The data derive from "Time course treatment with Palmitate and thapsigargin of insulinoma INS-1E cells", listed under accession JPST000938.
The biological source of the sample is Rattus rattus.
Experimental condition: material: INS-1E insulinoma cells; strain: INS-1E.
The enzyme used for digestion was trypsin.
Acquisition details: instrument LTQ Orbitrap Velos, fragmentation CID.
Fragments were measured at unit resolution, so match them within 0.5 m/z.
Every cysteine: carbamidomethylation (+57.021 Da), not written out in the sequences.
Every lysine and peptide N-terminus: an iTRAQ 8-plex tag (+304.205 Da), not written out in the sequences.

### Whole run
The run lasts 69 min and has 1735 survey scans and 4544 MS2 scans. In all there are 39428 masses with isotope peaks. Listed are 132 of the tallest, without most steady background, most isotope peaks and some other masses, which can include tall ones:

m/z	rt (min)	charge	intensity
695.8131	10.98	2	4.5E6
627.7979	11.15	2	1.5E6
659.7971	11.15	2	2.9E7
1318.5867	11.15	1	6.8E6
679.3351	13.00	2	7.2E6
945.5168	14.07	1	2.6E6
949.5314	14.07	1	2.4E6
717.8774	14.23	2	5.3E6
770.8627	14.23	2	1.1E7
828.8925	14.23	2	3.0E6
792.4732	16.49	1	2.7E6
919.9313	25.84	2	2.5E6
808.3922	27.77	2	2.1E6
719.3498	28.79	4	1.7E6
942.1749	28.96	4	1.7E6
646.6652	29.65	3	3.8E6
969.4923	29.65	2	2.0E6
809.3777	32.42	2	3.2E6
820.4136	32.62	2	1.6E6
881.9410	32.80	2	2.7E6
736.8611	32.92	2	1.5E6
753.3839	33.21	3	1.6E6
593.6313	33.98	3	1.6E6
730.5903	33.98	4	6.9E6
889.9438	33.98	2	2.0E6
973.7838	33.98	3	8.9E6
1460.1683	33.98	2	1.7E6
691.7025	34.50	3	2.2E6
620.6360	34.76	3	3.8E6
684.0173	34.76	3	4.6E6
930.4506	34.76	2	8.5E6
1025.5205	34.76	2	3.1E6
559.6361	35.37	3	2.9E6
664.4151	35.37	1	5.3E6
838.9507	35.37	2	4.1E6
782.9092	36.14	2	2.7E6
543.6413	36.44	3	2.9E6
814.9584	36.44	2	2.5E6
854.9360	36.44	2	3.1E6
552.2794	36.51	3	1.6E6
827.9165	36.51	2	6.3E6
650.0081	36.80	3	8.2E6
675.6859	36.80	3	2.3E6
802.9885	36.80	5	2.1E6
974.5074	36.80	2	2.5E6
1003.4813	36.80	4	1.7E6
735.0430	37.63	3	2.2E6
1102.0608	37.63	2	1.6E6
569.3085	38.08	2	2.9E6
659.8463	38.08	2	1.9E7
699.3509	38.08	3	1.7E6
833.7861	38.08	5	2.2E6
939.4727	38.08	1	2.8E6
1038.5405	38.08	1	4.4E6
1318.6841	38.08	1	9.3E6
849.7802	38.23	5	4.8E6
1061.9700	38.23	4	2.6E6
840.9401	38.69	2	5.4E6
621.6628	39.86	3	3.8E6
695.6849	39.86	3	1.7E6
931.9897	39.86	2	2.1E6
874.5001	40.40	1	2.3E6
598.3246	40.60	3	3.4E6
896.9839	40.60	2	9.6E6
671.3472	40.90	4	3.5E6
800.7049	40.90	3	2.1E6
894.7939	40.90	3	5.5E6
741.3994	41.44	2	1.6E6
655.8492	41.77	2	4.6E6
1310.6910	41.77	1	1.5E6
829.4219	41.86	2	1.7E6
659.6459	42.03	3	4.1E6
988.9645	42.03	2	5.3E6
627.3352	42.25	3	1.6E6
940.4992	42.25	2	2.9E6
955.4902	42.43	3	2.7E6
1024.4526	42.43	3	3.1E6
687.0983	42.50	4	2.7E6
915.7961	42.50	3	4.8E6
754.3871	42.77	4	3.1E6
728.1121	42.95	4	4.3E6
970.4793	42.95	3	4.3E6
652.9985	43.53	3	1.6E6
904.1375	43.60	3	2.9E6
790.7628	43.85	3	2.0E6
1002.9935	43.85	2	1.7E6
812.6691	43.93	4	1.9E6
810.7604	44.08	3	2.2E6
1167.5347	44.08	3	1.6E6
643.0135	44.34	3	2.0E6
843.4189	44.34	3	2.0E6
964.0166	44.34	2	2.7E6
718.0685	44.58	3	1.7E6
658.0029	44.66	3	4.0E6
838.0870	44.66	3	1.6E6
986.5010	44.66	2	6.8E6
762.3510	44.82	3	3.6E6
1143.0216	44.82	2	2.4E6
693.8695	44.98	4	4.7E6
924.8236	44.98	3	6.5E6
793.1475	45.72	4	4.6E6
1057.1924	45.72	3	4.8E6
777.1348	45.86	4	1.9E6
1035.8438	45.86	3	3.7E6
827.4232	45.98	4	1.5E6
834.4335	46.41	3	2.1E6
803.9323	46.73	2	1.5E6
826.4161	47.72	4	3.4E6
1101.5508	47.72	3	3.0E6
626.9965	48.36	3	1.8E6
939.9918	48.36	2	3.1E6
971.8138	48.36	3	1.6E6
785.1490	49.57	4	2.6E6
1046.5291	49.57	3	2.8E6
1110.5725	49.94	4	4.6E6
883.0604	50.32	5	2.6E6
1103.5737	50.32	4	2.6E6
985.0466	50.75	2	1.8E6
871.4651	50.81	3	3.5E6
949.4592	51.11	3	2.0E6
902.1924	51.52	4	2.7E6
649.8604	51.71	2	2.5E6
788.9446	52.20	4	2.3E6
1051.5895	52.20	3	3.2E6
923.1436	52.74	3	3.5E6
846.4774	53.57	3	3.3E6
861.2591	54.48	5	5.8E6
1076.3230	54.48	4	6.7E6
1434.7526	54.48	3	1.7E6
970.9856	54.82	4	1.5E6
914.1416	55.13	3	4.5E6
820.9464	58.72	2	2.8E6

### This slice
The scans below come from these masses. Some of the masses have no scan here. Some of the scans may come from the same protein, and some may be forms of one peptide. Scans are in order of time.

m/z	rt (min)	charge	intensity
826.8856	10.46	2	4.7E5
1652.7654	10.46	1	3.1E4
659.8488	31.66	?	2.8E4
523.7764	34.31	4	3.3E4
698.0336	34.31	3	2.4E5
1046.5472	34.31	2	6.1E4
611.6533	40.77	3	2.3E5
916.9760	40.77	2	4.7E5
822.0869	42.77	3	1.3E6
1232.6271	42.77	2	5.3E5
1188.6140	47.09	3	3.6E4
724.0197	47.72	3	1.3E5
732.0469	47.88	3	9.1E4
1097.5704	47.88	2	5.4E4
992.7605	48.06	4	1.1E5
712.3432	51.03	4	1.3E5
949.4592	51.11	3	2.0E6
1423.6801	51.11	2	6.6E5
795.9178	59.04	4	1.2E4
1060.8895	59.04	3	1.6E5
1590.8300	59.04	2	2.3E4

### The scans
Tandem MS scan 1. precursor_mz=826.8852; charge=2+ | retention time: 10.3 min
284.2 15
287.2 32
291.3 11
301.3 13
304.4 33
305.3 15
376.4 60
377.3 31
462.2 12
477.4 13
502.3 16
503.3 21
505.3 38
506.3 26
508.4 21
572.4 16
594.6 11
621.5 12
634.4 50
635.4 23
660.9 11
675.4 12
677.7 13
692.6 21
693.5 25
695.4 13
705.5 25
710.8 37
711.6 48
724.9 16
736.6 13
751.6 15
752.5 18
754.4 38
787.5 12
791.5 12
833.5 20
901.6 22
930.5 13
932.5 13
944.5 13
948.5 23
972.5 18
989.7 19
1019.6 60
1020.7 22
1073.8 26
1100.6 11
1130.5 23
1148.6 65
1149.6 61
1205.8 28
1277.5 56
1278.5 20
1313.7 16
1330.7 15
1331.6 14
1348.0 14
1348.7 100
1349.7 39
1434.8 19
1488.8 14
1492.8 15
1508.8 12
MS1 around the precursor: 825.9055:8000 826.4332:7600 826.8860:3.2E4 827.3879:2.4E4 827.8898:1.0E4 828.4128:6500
Identified fragments:
ion	m/z
y_8	948.5
y_9 +A	1019.6
y_10 +E	1148.6
y_11 +E	1277.5
b_1 +A	376.4
b_2 +E	505.3
b_3 +E	634.4
b_4 +A	705.5
b_5 +Q	833.5
b_6 +R	989.7
b_8 +TD	1205.8
b_10++ +NE	724.9
y_8-H2O	930.5
y_10-H2O	1130.5
b_7-NH3	1073.8
b_11-NH3	1488.8
a_2	477.4
b_3 M+1	635.4
y_9 M+1	1020.7
y_11 M+1	1278.5
Top candidate: AEEAQRTDNEGE (prob. 99%)

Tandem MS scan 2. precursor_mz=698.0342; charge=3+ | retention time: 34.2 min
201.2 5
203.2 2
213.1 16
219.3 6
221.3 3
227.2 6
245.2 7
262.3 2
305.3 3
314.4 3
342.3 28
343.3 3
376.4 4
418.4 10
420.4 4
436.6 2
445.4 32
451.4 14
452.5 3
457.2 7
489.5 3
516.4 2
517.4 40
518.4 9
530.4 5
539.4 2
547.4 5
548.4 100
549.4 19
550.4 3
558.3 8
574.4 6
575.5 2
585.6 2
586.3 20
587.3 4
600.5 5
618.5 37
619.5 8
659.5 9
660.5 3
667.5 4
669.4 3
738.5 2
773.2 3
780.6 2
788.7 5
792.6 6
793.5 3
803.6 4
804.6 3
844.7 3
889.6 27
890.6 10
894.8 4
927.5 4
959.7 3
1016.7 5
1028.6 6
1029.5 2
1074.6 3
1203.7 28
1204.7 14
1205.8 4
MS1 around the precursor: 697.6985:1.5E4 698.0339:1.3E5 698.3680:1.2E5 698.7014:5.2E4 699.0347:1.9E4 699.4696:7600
Identified fragments:
ion	m/z
y_1 +K	451.4
y_2 +P	548.4
y_4 +DE	792.6
y_5 +P	889.6
y_5++	445.4
y_11++	788.7
b_1 +L	418.4
b_2 +V	517.4
b_3 +T	618.5
b_5 +PE	844.7
b_6 +D	959.7
b_7 +D	1074.6
b_8 +E	1203.7
y_3-H2O	659.5
b_3-H2O	600.5
a_2	489.5
y_1 M+1	452.5
b_2 M+1	518.4
y_2 M+1	549.4
b_3 M+1	619.5
y_4 M+1	793.5
y_5 M+1	890.6
b_8 M+1	1204.7
Top candidate: LVTPEDDEPDEPK (prob. 99%)

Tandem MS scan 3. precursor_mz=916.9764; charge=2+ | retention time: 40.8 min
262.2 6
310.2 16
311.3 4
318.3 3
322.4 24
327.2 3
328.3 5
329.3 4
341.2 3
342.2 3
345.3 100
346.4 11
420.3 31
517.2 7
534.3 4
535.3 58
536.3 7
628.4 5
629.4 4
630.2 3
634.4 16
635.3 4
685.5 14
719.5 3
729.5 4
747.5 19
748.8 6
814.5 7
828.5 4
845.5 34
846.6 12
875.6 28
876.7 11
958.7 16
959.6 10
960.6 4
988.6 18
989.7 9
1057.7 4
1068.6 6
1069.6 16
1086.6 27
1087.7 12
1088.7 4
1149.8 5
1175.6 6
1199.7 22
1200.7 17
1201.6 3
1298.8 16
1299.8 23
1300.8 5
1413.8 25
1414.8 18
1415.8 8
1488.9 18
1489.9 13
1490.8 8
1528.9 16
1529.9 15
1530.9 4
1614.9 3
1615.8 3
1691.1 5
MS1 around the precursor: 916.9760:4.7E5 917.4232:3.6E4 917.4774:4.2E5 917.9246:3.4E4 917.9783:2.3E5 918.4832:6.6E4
Identified fragments:
ion	m/z
y_3 +GIR	345.3
y_6 +PAD	628.4
y_7 +G	685.5
y_8 +C	845.5
y_9 +I	958.7
y_10 +Q	1086.6
y_11 +I	1199.7
y_12 +V	1298.8
y_13 +D	1413.8
b_1 +D	420.3
b_2 +D	535.3
b_3 +V	634.4
b_4 +I	747.5
b_5 +Q	875.6
b_6 +I	988.6
b_11	1488.9
y_3-NH3	328.3
y_8-NH3	828.5
y_10-H2O	1068.6
y_10-NH3	1069.6
b_4-H2O	729.5
a_4	719.5
b_2 M+1	536.3
b_3 M+1	635.3
y_8 M+1	846.6
b_5 M+1	876.7
y_9 M+1	959.6
b_6 M+1	989.7
y_10 M+1	1087.7
y_11 M+1	1200.7
y_13 M+1	1414.8
b_11 M+1	1489.9
Top candidate: DDVIQICGPADGIR (prob. 99%)

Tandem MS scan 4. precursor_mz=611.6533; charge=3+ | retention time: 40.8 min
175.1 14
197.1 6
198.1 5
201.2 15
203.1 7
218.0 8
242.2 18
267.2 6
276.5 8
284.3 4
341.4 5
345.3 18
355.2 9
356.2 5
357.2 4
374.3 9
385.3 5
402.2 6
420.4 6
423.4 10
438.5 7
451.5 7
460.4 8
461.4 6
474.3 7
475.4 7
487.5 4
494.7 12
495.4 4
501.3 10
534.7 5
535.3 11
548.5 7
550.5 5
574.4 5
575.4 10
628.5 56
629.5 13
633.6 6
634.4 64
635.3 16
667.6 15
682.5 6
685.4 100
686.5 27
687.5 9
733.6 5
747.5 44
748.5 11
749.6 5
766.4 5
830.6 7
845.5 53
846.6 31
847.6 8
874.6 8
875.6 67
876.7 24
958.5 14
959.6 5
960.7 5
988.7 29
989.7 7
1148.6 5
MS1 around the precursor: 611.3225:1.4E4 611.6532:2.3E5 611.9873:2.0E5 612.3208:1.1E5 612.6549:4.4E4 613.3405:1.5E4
Same neutral mass as scan 3, at another charge and at about the same time. Shared peaks include that scan's b_4, b_5, b_6, y_3, y_6, y_7, y_8 and y_9.
Identified fragments:
ion	m/z
y_1 +R	175.1
y_3 +GI	345.3
y_4 +D	460.4
y_6 +PA	628.5
y_7 +G	685.4
y_8 +C	845.5
y_8++	423.4
y_9 +I	958.5
b_1 +D	420.4
b_2 +D	535.3
b_3 +V	634.4
b_4 +I	747.5
b_4++	374.3
b_5 +Q	875.6
b_6 +I	988.7
b_7 +C	1148.6
y_6 M+1	629.5
b_3 M+1	635.3
y_7 M+1	686.5
b_4 M+1	748.5
y_8 M+1	846.6
b_5 M+1	876.7
y_9 M+1	959.6
b_6 M+1	989.7
Top candidate: DDVIQICGPADGIR (prob. 99%)

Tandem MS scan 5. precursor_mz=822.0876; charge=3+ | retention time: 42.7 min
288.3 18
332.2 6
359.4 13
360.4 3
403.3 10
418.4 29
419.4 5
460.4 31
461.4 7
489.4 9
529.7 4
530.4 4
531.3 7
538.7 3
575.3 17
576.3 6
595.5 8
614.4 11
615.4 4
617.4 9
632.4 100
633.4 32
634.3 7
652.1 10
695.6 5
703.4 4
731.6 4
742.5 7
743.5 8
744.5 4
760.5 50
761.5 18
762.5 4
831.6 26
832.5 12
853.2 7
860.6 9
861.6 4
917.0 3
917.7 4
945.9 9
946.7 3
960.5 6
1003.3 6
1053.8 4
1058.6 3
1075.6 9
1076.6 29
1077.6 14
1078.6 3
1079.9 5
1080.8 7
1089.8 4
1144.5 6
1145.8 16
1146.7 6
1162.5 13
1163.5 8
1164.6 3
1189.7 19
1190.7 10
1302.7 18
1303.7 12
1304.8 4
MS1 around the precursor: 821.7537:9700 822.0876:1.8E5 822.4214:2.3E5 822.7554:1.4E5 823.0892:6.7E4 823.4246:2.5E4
Identified fragments:
ion	m/z
y_2 +LR	288.3
y_3 +A	359.4
y_4 +T	460.4
y_5 +D	575.3
y_6 +G	632.4
y_7 +Q	760.5
y_8 +A	831.6
y_9 +E	960.5
y_10 +D	1075.6
y_11 +S	1162.5
b_1 +I	418.4
b_2 +A	489.4
b_3 +Q	617.4
b_4 +N	731.6
b_5 +E	860.6
b_7 +SE	1076.6
b_8 +L	1189.7
b_8++	595.5
b_9 +I	1302.7
b_9++	652.1
b_13++	853.2
b_14++ +Q	917.0
b_15++ +G	945.9
b_19++	1145.8
y_6-H2O	614.4
y_7-H2O	742.5
y_7-NH3	743.5
y_3 M+1	360.4
b_1 M+1	419.4
y_5 M+1	576.3
y_6 M+1	633.4
y_7-NH3 M+1	744.5
y_7 M+1	761.5
y_8 M+1	832.5
b_5 M+1	861.6
b_7 M+1	1077.6
y_11 M+1	1163.5
b_8 M+1	1190.7
b_9 M+1	1303.7
Top candidate: IAQNESELISDEAQGDTALR (prob. 99%)

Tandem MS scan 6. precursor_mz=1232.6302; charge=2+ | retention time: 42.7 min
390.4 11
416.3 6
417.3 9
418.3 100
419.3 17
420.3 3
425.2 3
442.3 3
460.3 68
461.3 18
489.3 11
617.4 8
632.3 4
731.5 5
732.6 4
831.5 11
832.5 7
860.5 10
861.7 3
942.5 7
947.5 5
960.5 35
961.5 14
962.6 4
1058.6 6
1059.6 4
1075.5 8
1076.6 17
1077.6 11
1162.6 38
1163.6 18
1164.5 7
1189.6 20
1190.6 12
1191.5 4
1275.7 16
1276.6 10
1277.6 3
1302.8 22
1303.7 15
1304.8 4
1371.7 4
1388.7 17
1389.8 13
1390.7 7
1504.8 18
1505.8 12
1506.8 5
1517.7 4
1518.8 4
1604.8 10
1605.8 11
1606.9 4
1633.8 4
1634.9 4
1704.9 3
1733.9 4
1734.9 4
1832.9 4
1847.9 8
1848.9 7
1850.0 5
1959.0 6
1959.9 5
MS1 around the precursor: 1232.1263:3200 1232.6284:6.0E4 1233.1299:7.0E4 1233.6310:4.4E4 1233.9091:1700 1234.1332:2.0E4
Same neutral mass as scan 5, at another charge and at about the same time. Shared peaks include scan 5's b_8, b_9, y_4, y_6, y_8, y_9, y_10 and y_11.
Identified fragments:
ion	m/z
y_4	460.3
y_6 +GD	632.3
y_8 +AQ	831.5
y_9 +E	960.5
y_10 +D	1075.5
y_11 +S	1162.6
y_12 +I	1275.7
y_13 +L	1388.7
y_14 +E	1517.7
y_15 +S	1604.8
y_16 +E	1733.9
y_17 +N	1847.9
b_1 +I	418.3
b_2 +A	489.3
b_3 +Q	617.4
b_4 +N	731.5
b_5 +E	860.5
b_6 +S	947.5
b_7 +E	1076.6
b_8 +L	1189.6
b_9 +I	1302.8
b_11 +SD	1504.8
b_12 +E	1633.8
b_13 +A	1704.9
b_14 +Q	1832.9
y_4-H2O	442.3
y_9-H2O	942.5
y_18-NH3	1959.0
b_7-H2O	1058.6
a_1	390.4
b_1 M+1	419.3
b_5 M+1	861.7
y_9 M+1	961.5
b_7 M+1	1077.6
y_11 M+1	1163.6
b_8 M+1	1190.6
y_12 M+1	1276.6
b_9 M+1	1303.7
b_11 M+1	1505.8
y_14 M+1	1518.8
y_15 M+1	1605.8
b_12 M+1	1634.9
y_16 M+1	1734.9
y_17 M+1	1848.9
y_18-NH3 M+1	1959.9
Top candidate: IAQNESELISDEAQGDTALR (prob. 99%)

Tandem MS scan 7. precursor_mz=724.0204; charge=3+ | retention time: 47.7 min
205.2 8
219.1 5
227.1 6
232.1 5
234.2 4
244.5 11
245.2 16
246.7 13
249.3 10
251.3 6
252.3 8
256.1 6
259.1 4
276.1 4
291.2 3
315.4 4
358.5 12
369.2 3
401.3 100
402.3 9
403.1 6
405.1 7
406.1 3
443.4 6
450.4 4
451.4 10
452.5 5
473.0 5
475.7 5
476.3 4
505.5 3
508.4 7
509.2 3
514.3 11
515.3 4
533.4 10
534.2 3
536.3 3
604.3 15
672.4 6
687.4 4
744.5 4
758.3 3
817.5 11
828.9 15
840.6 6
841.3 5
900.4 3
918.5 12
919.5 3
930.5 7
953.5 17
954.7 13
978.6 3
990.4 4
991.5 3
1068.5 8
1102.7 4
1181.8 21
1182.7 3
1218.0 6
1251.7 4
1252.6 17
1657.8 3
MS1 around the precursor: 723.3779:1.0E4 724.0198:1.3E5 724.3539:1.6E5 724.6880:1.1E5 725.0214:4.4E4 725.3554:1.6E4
Identified fragments:
ion	m/z
y_3 +PER	401.3
y_4 +I	514.3
y_6 +DE	758.3
y_7 +C	918.5
b_2 +EV	533.4
b_5 +CFI	953.5
b_6 +D	1068.5
b_7 +I	1181.8
b_8 +A	1252.6
b_11++ +CDE	828.9
y_3 M+1	402.3
b_2 M+1	534.2
y_7 M+1	919.5
b_7 M+1	1182.7
Top candidate: EVCFIDIACDEIPER (prob. 99%)

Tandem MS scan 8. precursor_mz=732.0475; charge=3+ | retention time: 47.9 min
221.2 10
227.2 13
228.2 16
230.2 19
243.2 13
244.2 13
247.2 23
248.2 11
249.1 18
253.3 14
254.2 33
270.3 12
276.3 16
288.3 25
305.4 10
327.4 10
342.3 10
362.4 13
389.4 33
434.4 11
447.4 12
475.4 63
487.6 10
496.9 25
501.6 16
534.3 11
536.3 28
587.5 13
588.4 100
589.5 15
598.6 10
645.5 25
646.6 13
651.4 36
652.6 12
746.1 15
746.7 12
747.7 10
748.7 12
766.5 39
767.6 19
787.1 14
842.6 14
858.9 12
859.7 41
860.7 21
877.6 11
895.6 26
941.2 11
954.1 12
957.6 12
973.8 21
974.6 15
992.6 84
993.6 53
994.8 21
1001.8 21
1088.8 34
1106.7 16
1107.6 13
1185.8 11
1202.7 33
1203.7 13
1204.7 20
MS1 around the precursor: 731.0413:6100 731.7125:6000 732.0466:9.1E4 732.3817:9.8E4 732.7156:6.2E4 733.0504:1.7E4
Identified fragments:
ion	m/z
y_2 +LR	288.3
y_3 +T	389.4
y_4 +F	536.3
y_5 +D	651.4
y_6 +D	766.5
y_7 +E	895.6
y_8 +P	992.6
y_8++	496.9
y_9 +N	1106.7
b_1 +G	362.4
b_2 +L	475.4
b_3 +L	588.4
b_4 +G	645.5
b_5 +T	746.7
b_6 +L	859.7
b_7 +N	973.8
b_8 +D	1088.8
b_9 +N	1202.7
b_15++	954.1
y_2-H2O	270.3
b_16-H2O++	1001.8
a_2	447.4
b_3 M+1	589.5
b_4 M+1	646.6
y_5 M+1	652.6
y_6 M+1	767.6
y_8 M+1	993.6
y_9 M+1	1107.6
b_9 M+1	1203.7
Top candidate: GLLGTLNDNPEDDFTLR (prob. 99%)

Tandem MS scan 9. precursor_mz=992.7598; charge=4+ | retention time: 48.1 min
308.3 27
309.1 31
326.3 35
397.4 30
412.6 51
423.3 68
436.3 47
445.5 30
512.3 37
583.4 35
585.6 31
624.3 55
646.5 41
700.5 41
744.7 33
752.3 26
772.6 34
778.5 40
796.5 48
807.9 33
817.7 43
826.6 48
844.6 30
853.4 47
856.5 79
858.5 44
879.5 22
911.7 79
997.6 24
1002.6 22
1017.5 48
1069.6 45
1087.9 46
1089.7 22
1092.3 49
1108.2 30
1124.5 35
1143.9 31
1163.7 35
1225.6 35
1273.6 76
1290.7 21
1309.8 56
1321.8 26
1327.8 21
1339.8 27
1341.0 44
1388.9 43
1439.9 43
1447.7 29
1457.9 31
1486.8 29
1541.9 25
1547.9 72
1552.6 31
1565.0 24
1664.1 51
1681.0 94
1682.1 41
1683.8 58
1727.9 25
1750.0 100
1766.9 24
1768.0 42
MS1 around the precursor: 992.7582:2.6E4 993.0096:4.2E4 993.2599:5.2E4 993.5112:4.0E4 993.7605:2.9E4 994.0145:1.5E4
Identified fragments: no assignments
Top candidate: no peptide assigned

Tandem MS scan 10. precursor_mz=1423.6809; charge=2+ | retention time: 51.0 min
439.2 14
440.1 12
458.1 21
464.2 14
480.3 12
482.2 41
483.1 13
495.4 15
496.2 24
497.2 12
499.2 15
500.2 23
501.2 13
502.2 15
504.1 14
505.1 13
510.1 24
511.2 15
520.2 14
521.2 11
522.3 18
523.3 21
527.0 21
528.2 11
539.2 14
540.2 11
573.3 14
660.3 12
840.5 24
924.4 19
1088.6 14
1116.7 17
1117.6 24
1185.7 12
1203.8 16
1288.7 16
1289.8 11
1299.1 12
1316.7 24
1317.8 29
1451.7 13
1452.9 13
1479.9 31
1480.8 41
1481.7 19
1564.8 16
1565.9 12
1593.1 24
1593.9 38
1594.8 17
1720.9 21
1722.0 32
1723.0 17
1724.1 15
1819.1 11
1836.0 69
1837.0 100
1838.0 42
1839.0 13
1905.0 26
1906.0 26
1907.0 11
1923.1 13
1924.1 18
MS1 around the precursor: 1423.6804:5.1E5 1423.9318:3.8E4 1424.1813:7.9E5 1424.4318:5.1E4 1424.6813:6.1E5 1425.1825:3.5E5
Identified fragments:
ion	m/z
y_8	924.4
b_4	840.5
b_6 +YL	1116.7
b_7 +S	1203.8
b_8 +L	1316.7
b_9 +Y	1479.9
b_10 +L	1593.1
b_11 +Q	1720.9
b_12 +D	1836.0
b_13 +S	1923.1
b_7-H2O	1185.7
b_13-H2O	1905.0
a_6	1088.6
a_8	1288.7
a_9	1451.7
b_13-H2O M+1	1906.0
b_13 M+1	1924.1
Top candidate: TYRDYLSLYLQDSPEACDYGL (prob. 90%)

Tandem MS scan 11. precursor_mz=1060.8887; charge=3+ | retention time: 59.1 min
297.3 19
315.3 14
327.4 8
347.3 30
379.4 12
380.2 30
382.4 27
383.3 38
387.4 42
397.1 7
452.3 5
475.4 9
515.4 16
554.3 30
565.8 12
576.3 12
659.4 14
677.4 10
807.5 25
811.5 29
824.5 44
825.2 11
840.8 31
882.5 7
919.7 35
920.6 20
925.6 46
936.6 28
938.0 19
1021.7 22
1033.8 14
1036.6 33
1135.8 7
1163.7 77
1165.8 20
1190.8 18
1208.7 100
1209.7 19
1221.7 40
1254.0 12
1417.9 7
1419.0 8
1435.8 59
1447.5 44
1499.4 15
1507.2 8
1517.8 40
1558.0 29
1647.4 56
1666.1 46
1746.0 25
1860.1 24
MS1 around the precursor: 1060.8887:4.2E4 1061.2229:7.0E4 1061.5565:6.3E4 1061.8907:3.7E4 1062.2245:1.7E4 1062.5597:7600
Identified fragments:
ion	m/z
y_3 +DGR	347.3
y_6 +GTA	576.3
y_7 +T	677.4
y_8 +F	824.5
y_10 +VL	1036.6
y_12 +GD	1208.7
y_14 +NI	1435.8
b_5	936.6
b_7 +LN	1163.7
b_13	1746.0
b_14 +N	1860.1
y_8-NH3	807.5
y_12-H2O	1190.8
y_15-NH3	1517.8
a_6	1021.7
a_7	1135.8
y_7-H2O or b_9++	659.4
y_12 M+1	1209.7
Top candidate: LFENQLNGPESIVNIGDVLFTGTADGR (prob. 99%)

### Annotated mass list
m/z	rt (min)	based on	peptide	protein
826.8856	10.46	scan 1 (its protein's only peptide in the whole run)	AEEAQRTDNEGE	Hmgn3 (rests on one peptide)
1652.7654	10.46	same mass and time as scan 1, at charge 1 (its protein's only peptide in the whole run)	AEEAQRTDNEGE	Hmgn3 (rests on one peptide)
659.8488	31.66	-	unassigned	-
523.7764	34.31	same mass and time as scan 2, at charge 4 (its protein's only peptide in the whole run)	LVTPEDDEPDEPK	Vac14 (rests on one peptide)
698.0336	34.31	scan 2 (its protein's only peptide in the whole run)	LVTPEDDEPDEPK	Vac14 (rests on one peptide)
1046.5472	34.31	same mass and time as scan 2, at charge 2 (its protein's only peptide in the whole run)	LVTPEDDEPDEPK	Vac14 (rests on one peptide)
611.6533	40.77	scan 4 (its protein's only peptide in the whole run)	DDVIQICGPADGIR	Tfcp2 (rests on one peptide)
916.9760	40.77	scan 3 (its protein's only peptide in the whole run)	DDVIQICGPADGIR	Tfcp2 (rests on one peptide)
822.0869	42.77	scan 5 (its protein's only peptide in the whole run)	IAQNESELISDEAQGDTALR	Myo6 (rests on one peptide)
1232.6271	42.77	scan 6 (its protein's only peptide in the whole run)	IAQNESELISDEAQGDTALR	Myo6 (rests on one peptide)
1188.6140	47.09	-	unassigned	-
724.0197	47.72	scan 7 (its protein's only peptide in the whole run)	EVCFIDIACDEIPER	Pitpnc1 (rests on one peptide)
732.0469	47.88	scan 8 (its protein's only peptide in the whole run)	GLLGTLNDNPEDDFTLR	Susd2 (rests on one peptide)
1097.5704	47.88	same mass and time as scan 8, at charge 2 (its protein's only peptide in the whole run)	GLLGTLNDNPEDDFTLR	Susd2 (rests on one peptide)
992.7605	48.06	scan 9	unassigned	-
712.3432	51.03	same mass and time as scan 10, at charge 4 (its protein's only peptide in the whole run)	TYRDYLSLYLQDSPEACDYGL	Gsto1 (rests on one peptide)
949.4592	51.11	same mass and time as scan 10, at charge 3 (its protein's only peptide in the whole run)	TYRDYLSLYLQDSPEACDYGL	Gsto1 (rests on one peptide)
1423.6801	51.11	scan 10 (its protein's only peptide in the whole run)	TYRDYLSLYLQDSPEACDYGL	Gsto1 (rests on one peptide)
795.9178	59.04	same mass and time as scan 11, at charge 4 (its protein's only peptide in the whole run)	LFENQLNGPESIVNIGDVLFTGTADGR	Apmap (rests on one peptide)
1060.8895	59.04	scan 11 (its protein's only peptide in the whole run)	LFENQLNGPESIVNIGDVLFTGTADGR	Apmap (rests on one peptide)
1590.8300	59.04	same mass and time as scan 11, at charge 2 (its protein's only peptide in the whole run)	LFENQLNGPESIVNIGDVLFTGTADGR	Apmap (rests on one peptide)